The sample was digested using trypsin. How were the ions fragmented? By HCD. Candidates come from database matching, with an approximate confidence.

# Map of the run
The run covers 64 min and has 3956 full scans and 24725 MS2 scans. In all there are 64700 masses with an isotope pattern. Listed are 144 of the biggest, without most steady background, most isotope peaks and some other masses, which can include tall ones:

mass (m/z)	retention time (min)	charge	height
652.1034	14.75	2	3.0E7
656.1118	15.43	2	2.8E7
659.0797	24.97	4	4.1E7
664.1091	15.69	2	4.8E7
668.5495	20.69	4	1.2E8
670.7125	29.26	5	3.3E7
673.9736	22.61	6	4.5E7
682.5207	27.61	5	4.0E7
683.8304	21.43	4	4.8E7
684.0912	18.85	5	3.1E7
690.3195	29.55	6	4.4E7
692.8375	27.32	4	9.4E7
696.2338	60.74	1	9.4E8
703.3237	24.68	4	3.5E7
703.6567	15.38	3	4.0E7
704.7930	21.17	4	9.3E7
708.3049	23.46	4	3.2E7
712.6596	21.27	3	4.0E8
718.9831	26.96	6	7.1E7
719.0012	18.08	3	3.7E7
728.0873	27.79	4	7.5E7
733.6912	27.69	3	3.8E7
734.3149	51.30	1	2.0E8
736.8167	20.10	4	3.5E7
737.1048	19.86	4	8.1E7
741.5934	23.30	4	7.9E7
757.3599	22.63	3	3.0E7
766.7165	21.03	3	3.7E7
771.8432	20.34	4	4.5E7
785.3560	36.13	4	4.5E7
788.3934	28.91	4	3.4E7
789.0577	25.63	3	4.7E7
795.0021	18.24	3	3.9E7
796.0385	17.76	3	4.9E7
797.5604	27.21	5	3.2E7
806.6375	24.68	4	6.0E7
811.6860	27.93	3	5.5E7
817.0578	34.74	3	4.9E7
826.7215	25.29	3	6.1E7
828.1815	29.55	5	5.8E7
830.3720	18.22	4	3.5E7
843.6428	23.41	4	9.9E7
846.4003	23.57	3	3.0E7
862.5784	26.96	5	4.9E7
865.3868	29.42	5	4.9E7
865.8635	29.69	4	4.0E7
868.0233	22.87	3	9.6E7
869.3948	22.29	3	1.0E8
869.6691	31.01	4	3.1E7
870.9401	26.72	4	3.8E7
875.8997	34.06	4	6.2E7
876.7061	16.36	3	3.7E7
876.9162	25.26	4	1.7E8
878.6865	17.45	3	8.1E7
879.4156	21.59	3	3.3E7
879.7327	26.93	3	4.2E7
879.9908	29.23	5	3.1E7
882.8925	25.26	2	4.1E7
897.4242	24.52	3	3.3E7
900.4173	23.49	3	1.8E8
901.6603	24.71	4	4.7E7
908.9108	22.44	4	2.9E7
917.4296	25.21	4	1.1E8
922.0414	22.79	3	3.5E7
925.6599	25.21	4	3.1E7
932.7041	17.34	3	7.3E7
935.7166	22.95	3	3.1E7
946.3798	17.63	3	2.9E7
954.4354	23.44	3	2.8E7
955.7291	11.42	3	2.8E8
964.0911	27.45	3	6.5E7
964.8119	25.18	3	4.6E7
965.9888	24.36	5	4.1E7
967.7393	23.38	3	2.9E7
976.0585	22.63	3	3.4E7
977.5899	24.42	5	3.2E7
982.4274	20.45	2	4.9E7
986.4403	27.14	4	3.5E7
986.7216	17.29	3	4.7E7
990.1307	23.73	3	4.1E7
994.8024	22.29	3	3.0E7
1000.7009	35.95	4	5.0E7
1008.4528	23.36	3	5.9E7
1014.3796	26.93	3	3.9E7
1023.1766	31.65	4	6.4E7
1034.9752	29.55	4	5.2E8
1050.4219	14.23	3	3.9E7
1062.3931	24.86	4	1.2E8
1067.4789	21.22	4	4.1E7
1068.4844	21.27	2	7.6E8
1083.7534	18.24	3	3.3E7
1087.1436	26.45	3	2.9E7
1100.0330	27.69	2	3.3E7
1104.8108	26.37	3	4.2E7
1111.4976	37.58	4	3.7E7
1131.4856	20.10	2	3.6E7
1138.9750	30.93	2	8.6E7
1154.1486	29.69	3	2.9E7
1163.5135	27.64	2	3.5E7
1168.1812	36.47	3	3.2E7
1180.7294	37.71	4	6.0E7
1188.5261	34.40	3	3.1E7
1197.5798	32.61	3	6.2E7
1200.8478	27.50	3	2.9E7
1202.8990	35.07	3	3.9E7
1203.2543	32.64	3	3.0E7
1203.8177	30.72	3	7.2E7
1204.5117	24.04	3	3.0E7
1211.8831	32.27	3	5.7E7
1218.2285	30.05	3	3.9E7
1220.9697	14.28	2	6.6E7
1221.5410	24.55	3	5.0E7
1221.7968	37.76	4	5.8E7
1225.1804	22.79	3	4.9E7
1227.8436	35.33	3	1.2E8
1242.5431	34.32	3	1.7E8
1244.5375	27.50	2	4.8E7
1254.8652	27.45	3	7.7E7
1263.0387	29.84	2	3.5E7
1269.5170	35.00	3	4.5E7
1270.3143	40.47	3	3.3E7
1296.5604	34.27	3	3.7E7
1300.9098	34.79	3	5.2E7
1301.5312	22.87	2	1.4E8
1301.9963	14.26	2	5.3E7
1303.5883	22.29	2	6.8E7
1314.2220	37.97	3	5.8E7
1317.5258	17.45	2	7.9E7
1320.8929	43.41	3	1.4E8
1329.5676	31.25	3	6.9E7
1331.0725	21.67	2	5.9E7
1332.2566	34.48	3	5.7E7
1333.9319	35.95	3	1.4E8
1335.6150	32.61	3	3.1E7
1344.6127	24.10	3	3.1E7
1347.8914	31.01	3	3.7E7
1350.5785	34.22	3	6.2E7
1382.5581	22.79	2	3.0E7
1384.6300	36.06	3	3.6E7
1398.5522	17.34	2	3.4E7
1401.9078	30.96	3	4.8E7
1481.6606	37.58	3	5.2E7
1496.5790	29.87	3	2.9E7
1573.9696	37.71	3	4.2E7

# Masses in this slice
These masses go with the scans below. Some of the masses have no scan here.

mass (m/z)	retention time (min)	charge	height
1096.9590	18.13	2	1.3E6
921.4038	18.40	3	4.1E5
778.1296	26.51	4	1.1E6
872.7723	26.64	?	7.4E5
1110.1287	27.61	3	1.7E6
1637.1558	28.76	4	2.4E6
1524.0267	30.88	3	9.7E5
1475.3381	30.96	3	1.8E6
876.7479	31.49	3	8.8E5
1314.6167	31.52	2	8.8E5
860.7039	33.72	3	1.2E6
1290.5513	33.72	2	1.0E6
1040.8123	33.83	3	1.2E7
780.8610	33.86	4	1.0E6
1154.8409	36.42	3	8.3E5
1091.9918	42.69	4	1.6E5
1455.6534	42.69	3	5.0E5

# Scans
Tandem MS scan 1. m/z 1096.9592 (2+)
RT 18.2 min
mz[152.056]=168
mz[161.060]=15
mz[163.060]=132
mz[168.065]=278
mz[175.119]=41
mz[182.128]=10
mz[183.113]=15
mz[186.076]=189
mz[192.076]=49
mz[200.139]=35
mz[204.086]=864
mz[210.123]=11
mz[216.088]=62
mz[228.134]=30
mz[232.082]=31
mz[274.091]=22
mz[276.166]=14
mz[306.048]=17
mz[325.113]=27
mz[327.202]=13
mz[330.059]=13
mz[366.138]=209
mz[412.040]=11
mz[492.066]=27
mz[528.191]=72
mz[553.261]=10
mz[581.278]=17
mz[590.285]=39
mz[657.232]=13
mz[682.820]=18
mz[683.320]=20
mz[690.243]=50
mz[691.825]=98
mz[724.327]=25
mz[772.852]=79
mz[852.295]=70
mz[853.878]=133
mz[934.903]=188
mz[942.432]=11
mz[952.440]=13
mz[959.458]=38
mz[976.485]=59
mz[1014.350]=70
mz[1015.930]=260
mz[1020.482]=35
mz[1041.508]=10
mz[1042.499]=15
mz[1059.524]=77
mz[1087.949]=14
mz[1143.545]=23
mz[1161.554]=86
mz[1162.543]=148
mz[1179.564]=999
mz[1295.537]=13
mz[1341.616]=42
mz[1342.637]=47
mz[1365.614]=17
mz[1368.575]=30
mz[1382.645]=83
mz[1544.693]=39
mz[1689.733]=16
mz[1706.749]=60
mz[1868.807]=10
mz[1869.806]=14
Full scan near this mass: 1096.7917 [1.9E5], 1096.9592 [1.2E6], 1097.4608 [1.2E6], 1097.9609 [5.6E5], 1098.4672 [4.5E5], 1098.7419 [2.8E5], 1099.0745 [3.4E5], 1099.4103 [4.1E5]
Proposed peptides:
  QVVEN[+1216.4229]MTR (confidence 90%)
Annotation: 168.07 (HexNAc-2H2O); 175.12 (y1); 186.08 (HexNAc-H2O); 200.14 (a2); 204.09 (HexNAc); 210.12 (b2-H2O); 228.13 (b2); 276.17 (y2); 327.20 (b3); 366.14 (HexHexNAc); 528.19 (Hex2HexNAc); 553.26 (b5-NH3); 590.29 (Y1^2); 683.32 (b6-H2O); 691.83 (Y2^2); 772.85 (Y3^2); 853.88 (Y4^2); 934.90 (Y5^2); 976.49 (Y0); 1179.56 (Y1); 1382.65 (Y2); 1544.69 (Y3); 1706.75 (Y4); 1868.81 (Y5); 1869.81 (Y5 13C)

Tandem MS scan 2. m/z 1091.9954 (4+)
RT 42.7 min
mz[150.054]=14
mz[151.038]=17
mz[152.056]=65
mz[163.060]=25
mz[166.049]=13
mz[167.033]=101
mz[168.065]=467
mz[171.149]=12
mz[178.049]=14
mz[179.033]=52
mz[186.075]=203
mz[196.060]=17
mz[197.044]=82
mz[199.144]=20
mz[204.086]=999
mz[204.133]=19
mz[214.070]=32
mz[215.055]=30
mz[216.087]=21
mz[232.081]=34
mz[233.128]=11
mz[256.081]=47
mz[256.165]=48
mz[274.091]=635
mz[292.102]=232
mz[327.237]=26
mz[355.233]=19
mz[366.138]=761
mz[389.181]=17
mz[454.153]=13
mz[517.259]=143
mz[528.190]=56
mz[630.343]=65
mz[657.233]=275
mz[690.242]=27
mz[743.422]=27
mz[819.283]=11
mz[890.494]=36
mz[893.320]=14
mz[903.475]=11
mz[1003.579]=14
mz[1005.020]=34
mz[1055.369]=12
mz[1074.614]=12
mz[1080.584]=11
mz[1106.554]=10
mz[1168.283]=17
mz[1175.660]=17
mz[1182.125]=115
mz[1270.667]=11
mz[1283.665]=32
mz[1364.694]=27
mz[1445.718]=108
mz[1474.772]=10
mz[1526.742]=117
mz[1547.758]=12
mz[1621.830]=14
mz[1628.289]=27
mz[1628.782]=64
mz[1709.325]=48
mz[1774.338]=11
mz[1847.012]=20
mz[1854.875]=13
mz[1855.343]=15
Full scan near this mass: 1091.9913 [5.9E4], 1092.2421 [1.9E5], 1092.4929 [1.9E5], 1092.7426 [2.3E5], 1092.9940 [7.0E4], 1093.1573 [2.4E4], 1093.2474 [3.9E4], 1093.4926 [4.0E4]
Proposed peptides:
  VVGVPYQGN[+2204.7724]ATALFILPSEGK (confidence 90%)
Annotation: 168.07 (HexNAc-2H2O); 171.15 (a2); 186.08 (HexNAc-H2O); 199.14 (b2); 204.09 (HexNAc); 204.13 (y2); 256.17 (b3); 274.09 (NeuAc-H2O); 292.10 (NeuAc); 327.24 (a4); 355.23 (b4); 366.14 (HexHexNAc); 389.18 (int PYQ); 517.26 (y5); 528.19 (Hex2HexNAc); 630.34 (y6); 657.23 (HexHexNAcNeuAc); 890.49 (y8); 903.48 (y17^2); 1003.58 (y9); 1074.61 (y10); 1080.58 (Y0^2); 1175.66 (y11); 1182.13 (Y1^2); 1270.67 (b13); 1283.67 (Y2^2); 1364.69 (Y3^2); 1445.72 (Y4^2); 1526.74 (Y5^2)

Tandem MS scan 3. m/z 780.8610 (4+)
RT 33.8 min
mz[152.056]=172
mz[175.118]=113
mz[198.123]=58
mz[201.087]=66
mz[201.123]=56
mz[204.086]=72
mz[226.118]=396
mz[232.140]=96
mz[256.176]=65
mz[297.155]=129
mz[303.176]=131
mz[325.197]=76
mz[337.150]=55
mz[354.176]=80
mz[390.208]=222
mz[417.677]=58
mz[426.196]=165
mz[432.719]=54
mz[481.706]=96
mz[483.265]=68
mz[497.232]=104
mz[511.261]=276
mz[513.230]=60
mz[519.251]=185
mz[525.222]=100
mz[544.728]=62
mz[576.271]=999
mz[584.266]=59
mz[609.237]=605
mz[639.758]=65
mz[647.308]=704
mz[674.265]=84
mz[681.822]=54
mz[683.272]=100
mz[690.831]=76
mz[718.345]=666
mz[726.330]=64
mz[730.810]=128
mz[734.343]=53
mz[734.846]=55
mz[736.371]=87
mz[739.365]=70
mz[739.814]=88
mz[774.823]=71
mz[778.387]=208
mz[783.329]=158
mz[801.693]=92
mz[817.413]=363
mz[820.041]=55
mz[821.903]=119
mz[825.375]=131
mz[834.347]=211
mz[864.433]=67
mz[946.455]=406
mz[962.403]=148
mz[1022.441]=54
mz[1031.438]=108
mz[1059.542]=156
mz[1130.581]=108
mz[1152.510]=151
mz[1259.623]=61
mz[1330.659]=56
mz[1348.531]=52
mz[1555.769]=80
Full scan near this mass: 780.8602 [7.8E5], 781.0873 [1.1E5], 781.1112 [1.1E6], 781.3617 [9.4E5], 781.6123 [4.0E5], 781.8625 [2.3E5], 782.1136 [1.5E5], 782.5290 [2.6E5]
Proposed peptides:
  RVS[+79.9663]GEPQQSGDGSLSPQAEAIEVAAGESAGR (confidence 98%)
Annotation: 175.12 (y1); 198.12 (int PQ-CO); 201.09 (int AE); 201.12 (int SL); 226.12 (int PQ); 232.14 (y2); 256.18 (b2); 297.16 (int PQA); 303.18 (y3); 325.20 (b3-H3PO4); 354.18 (int PQQ); 390.21 (y4); 417.68 (b7^2); 426.20 (int PQAE); 432.72 (b8-H3PO4^2); 481.71 (b8^2); 497.23 (int PQAEA); 511.26 (b5-H3PO4); 519.25 (y5); 525.22 (b9^2); 544.73 (b10-H2O^2); 576.27 (y6); 609.24 (b5); 639.76 (b12^2); 647.31 (y7); 674.27 (b13-H2O^2); 683.27 (b13^2); 690.83 (b14-H3PO4^2); 718.35 (y8); 730.81 (b14-H2O^2); 734.34 (b15-H3PO4^2); 734.85 (b15-H3PO4^2 13C); 736.37 (b7-H3PO4); 739.81 (b14^2); 774.82 (b15-NH3^2); 778.39 (y16^2); 783.33 (b15^2); 817.41 (y9); 821.90 (y17^2); 834.35 (b7); 864.43 (b8-H3PO4); 946.46 (y10); 962.40 (b8); 1022.44 (b20-H2O^2); 1031.44 (b20^2); 1059.54 (y11); 1130.58 (y12); 1152.51 (b22^2); 1259.62 (y13); 1330.66 (y14); 1555.77 (y16)

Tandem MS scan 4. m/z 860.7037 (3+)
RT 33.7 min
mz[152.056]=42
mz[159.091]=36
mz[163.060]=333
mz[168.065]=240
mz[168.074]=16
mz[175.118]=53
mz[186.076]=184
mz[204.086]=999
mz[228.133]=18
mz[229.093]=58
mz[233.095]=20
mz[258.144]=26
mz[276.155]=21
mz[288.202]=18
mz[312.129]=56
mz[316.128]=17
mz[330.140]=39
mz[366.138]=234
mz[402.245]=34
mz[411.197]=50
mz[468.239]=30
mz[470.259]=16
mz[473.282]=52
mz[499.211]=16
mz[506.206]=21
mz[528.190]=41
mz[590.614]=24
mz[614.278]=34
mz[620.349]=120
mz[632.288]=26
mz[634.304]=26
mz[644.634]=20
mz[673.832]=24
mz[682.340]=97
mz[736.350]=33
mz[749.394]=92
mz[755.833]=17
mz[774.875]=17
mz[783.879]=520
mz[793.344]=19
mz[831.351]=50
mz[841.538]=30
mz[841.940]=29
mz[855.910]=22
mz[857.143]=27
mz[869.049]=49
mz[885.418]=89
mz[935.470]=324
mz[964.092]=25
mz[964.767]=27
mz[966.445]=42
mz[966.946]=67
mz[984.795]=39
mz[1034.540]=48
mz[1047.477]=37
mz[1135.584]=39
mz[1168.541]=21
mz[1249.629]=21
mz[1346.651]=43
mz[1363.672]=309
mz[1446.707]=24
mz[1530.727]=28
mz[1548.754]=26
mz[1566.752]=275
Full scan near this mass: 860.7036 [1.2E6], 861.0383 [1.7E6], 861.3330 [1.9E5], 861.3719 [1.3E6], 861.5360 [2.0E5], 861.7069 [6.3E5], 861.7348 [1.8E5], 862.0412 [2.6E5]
Proposed peptides:
  N[+1216.4229]NTVWEFANIR (confidence 90%)
Annotation: 159.09 (Imm-W); 168.07 (HexNAc-2H2O); 175.12 (y1); 186.08 (HexNAc-H2O); 204.09 (HexNAc); 228.13 (int NI); 229.09 (b2); 288.20 (y2); 312.13 (b3-H2O); 316.13 (int WE); 330.14 (b3); 366.14 (HexHexNAc); 402.25 (y3); 411.20 (b4-H2O); 468.24 (y7^2); 473.28 (y4); 528.19 (Hex2HexNAc); 590.61 (Y2^3); 620.35 (y5); 644.63 (Y3^3); 682.34 (Y0^2); 749.39 (y6); 783.88 (Y1^2); 885.42 (Y2^2); 935.47 (y7); 966.45 (Y3^2); 966.95 (Y3^2 13C); 1034.54 (y8); 1047.48 (Y4^2); 1135.58 (y9); 1249.63 (y10); 1363.67 (Y0); 1566.75 (Y1)

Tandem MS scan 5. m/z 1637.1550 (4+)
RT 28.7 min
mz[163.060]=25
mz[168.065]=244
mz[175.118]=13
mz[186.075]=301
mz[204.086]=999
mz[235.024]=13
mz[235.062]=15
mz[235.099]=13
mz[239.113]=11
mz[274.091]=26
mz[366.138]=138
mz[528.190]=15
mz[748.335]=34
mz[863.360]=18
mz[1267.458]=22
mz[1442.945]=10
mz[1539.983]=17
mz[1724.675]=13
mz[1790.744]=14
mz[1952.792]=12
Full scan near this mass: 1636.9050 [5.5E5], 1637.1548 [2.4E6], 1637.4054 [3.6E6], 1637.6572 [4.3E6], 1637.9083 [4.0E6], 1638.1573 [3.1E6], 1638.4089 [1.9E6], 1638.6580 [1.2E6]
Proposed peptides: unassigned

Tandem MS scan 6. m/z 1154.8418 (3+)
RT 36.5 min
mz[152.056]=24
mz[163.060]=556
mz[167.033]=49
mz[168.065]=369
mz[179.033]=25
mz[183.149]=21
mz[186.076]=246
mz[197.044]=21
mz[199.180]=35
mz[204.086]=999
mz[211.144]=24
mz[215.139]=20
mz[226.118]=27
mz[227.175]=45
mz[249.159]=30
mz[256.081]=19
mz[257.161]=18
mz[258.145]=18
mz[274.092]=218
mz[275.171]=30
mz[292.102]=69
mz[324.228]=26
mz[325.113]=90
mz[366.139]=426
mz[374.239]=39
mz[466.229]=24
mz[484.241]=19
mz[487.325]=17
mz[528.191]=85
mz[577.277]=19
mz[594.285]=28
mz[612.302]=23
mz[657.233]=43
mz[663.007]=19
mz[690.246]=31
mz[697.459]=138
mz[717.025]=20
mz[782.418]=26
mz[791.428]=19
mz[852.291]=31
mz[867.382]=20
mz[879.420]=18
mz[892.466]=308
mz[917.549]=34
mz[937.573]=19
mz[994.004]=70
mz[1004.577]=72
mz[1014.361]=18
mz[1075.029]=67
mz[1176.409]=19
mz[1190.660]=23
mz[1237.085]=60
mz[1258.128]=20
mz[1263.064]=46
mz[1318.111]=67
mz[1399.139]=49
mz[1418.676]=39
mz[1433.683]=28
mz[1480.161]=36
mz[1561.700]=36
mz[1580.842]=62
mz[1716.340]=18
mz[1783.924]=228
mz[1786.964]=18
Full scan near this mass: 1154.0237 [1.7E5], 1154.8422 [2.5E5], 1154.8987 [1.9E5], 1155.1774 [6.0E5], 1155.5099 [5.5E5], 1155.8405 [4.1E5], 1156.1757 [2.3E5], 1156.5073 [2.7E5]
Proposed peptides:
  IYNWSGYPLLVQK, glycosylated (about 1882 Da of glycan, composition uncertain) (confidence 90%)
Annotation: 168.07 (HexNAc-2H2O); 183.15 (int PL-CO); 186.08 (HexNAc-H2O); 199.18 (int LL-CO); 204.09 (HexNAc); 211.14 (int PL); 227.18 (int LL); 249.16 (a2); 257.16 (y2-H2O); 258.15 (y2-NH3); 274.09 (NeuAc-H2O); 275.17 (y2); 292.10 (NeuAc); 324.23 (int PLL); 366.14 (HexHexNAc); 374.24 (y3); 487.33 (y4); 528.19 (Hex2HexNAc); 577.28 (b4); 657.23 (HexHexNAcNeuAc); 663.01 (Y2^3); 697.46 (y6); 717.03 (Y3^3); 892.47 (Y1^2); 917.55 (y8); 994.00 (Y2^2); 1004.58 (y9); 1075.03 (Y3^2); 1190.66 (y10); 1237.09 (Y5^2); 1580.84 (Y0); 1783.92 (Y1)

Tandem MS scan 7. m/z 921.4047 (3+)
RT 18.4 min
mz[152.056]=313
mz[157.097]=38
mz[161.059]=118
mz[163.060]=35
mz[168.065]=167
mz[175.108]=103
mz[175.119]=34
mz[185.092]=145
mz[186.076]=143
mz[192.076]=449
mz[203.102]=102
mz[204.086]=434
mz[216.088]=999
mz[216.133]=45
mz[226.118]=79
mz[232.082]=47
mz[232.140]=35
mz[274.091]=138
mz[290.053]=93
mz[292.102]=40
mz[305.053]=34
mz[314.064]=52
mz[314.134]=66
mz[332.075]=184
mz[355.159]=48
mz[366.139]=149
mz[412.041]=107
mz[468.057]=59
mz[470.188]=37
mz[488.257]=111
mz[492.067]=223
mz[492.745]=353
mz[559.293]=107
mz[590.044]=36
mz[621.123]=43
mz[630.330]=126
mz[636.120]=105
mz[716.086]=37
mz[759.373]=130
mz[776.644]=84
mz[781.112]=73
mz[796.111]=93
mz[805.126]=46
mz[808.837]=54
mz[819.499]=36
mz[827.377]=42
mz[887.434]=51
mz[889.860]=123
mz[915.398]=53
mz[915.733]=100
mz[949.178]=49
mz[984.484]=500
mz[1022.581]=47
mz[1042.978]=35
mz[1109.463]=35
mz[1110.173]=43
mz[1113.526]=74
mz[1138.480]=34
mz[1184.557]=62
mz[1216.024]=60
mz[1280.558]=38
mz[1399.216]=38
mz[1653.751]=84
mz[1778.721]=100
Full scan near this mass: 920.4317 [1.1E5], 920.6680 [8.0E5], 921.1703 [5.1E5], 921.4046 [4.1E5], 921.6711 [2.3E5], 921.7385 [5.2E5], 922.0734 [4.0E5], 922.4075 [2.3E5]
Proposed peptides:
  TTESGSDSESKPDQEAEPQEAAGAQGR (confidence 99%)
Annotation: 175.11 (a2); 175.12 (y1); 185.09 (b2-H2O); 203.10 (b2); 232.14 (y2); 314.13 (b3-H2O); 355.16 (int EPQ); 470.19 (int PDQE); 488.26 (y5); 492.75 (y10^2); 559.29 (y6); 630.33 (y7); 759.37 (y8); 827.38 (y16^2); 887.43 (y9); 889.86 (b17^2); 915.40 (precursor-H2O^3); 915.73 (precursor-NH3^3); 984.48 (y10); 1042.98 (y20^2); 1109.46 (b11); 1113.53 (y11); 1184.56 (y12); 1216.02 (y24^2); 1280.56 (y25^2); 1653.75 (y16); 1778.72 (b17)

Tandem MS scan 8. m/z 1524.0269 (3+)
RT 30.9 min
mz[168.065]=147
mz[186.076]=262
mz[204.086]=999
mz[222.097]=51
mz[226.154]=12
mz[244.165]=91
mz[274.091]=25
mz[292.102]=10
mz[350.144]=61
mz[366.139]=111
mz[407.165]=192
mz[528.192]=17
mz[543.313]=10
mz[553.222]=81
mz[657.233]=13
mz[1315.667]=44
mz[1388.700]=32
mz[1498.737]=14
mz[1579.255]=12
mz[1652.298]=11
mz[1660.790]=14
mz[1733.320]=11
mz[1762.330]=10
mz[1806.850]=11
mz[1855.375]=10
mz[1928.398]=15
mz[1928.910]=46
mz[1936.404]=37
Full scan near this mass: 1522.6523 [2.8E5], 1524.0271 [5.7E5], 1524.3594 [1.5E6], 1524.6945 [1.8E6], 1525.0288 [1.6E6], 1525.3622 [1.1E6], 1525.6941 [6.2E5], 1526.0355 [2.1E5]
Proposed peptides: no peptide assigned

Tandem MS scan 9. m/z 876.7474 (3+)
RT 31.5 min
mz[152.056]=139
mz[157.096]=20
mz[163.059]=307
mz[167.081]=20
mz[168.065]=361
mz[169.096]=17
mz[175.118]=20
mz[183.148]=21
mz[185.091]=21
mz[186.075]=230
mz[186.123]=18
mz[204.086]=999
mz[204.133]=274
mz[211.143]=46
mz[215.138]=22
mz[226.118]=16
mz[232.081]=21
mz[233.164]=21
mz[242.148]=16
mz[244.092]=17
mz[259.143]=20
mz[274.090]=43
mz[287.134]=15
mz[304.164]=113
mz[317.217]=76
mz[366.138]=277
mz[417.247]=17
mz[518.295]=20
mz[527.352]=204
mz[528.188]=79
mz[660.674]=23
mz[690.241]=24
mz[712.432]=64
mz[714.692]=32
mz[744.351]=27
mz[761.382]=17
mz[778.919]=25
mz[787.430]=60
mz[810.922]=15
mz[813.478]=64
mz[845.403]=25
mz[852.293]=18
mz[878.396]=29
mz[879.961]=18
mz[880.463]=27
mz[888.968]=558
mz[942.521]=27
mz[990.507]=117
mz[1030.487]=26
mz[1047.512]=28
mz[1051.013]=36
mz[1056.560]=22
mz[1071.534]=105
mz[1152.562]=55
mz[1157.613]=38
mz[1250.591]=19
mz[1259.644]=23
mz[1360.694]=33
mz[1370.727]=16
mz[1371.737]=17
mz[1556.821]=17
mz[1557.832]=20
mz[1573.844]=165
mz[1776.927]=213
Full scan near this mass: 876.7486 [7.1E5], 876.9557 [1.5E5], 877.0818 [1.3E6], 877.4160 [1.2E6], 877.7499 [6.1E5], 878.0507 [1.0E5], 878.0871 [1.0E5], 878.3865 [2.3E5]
Proposed peptides:
  GVFITNETGQPLIGK, glycosylated (about 1054 Da of glycan, composition uncertain) (confidence 90%)
Annotation: 157.10 (b2); 168.07 (HexNAc-2H2O); 183.15 (int PL-CO); 186.08 (HexNAc-H2O); 186.12 (y2-H2O); 204.09 (HexNAc); 204.13 (y2); 211.14 (int PL); 215.14 (int IT); 226.12 (int QP); 244.09 (int NE); 287.13 (int TGQ); 304.16 (b3); 317.22 (y3); 366.14 (HexHexNAc); 417.25 (b4); 518.30 (b5); 527.35 (y5); 528.19 (Hex2HexNAc); 660.67 (Y2^3); 712.43 (y7); 714.69 (Y3^3); 744.35 (b7-NH3); 761.38 (b7); 787.43 (Y0^2); 813.48 (y8); 845.40 (b8-NH3); 888.97 (Y1^2); 942.52 (y9); 990.51 (Y2^2); 1030.49 (b10-NH3); 1047.51 (b10); 1056.56 (y10); 1071.53 (Y3^2); 1152.56 (Y4^2); 1157.61 (y11); 1370.73 (b13); 1371.74 (b13 13C); 1573.84 (Y0); 1776.93 (Y1)

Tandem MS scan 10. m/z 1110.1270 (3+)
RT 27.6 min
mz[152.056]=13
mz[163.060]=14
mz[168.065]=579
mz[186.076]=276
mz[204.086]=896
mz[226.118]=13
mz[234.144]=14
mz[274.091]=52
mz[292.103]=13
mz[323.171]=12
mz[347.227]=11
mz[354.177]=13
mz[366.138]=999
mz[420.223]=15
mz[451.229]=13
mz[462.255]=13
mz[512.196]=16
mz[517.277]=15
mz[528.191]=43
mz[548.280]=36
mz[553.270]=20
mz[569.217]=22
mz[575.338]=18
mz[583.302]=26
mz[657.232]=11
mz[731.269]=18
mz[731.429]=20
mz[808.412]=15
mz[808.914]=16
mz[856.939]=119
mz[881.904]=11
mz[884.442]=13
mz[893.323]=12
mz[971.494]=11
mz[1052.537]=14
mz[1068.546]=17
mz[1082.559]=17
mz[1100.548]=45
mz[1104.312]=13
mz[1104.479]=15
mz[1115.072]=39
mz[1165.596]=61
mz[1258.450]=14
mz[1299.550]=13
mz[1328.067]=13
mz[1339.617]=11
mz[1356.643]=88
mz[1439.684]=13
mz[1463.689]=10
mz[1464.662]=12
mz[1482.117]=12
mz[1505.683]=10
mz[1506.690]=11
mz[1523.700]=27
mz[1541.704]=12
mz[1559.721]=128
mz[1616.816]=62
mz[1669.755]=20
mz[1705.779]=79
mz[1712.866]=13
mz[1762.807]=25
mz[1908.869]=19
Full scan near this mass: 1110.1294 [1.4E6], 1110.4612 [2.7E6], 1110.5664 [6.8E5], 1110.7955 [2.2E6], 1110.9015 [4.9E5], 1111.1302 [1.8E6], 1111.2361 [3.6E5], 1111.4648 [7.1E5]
Proposed peptides:
  NC[+57.0215]TSYGVLDISK carrying about 1972 Da of N-glycan of unsettled composition (confidence 90%)
Annotation: 168.07 (HexNAc-2H2O); 186.08 (HexNAc-H2O); 204.09 (HexNAc); 234.14 (y2); 347.23 (y3); 366.14 (HexHexNAc); 462.26 (y4); 512.20 (HexHexNAcFuc); 528.19 (Hex2HexNAc); 575.34 (y5); 731.43 (y7); 881.90 (Y2^2); 1082.56 (y10); 1356.64 (Y0); 1559.72 (Y1); 1705.78 (Y1+Fuc); 1762.81 (Y2); 1908.87 (Y2+Fuc)

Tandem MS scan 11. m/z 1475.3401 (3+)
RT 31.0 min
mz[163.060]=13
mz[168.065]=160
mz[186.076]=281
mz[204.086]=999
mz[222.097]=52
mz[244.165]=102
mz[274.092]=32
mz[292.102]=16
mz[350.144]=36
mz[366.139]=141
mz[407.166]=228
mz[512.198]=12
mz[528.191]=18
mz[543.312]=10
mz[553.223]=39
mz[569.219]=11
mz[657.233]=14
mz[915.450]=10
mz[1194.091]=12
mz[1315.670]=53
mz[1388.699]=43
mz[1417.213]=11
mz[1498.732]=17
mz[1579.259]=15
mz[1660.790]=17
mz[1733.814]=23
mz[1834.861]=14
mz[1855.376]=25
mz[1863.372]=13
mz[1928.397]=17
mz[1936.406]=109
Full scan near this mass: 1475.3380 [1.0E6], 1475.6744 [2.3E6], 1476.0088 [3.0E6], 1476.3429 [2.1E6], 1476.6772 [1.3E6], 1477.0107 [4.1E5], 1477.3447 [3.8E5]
Proposed peptides: unknown

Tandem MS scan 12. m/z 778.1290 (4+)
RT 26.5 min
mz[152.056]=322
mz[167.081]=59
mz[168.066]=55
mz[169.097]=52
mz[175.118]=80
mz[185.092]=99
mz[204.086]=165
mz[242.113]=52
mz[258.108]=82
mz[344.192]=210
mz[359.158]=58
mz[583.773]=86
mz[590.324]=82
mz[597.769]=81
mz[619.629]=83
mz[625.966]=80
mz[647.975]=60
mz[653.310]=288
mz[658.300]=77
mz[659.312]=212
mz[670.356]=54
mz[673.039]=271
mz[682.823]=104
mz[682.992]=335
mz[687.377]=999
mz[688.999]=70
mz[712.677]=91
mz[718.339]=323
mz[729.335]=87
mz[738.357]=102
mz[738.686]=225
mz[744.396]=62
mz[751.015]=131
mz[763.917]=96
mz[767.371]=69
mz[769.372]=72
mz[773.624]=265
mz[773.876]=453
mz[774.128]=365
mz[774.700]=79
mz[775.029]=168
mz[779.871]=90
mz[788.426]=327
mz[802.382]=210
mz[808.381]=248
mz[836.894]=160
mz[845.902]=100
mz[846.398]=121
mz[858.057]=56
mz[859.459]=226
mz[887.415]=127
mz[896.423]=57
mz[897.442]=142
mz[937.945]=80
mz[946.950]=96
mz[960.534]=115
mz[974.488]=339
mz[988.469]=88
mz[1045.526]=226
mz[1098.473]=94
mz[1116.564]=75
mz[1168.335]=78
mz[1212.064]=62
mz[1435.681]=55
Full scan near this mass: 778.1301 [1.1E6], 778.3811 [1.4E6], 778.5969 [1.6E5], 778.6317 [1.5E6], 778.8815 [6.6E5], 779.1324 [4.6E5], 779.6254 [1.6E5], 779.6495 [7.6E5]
Proposed peptides:
  DSRPAMAPGSSHLGAPASTTTAADATPSGSLAR (confidence 99%)
Annotation: 167.08 (int PS-H2O); 169.10 (int PA); 175.12 (y1); 185.09 (int PS); 242.11 (int PGS); 258.11 (int AAD); 344.19 (y7^2); 359.16 (int TAAD); 590.32 (y6); 597.77 (b12^2); 658.30 (b6); 670.36 (y7-NH3); 682.82 (b14^2); 687.38 (y7); 689.00 (b22^3); 712.68 (b23^3); 718.34 (b15^2); 729.34 (b7); 751.02 (b24^3); 773.62 (precursor-H2O^4); 773.88 (precursor-NH3^4); 774.13 (precursor-NH3^4 13C); 774.70 (b25^3); 775.03 (b25^3 13C); 788.43 (y8); 802.38 (b17^2); 808.38 (b26^3); 836.89 (b18-H2O^2); 845.90 (b18^2); 846.40 (b18^2 13C); 859.46 (y9); 887.42 (b19-H2O^2); 896.42 (b19^2); 937.95 (b20-H2O^2); 946.95 (b20^2); 974.49 (y10); 988.47 (b21-H2O^2); 1045.53 (y11); 1116.56 (y12); 1212.06 (b26^2); 1435.68 (b15)

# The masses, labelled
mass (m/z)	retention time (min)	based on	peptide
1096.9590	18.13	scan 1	QVVEN[+1216.4229]MTR
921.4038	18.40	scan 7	TTESGSDSESKPDQEAEPQEAAGAQGR
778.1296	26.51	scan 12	DSRPAMAPGSSHLGAPASTTTAADATPSGSLAR
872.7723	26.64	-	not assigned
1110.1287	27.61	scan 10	NC[+57.0215]TSYGVLDISK with an N-glycan of about 1972 Da, composition not settled
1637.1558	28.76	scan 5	not assigned
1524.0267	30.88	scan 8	not assigned
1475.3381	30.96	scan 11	not assigned
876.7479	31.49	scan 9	GVFITNETGQPLIGK, glycosylated (about 1054 Da of glycan, composition uncertain)
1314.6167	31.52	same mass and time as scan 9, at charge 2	GVFITNETGQPLIGK plus an N-glycan near 1054 Da; its composition is open
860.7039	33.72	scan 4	N[+1216.4229]NTVWEFANIR
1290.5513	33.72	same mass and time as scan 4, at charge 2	N[+1216.4229]NTVWEFANIR
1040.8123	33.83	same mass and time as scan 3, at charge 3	RVS[+79.9663]GEPQQSGDGSLSPQAEAIEVAAGESAGR
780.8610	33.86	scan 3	RVS[+79.9663]GEPQQSGDGSLSPQAEAIEVAAGESAGR
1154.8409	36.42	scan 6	IYNWSGYPLLVQK, glycosylated (about 1882 Da of glycan, composition uncertain)
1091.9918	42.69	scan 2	VVGVPYQGN[+2204.7724]ATALFILPSEGK
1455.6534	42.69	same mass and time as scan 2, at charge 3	VVGVPYQGN[+2204.7724]ATALFILPSEGK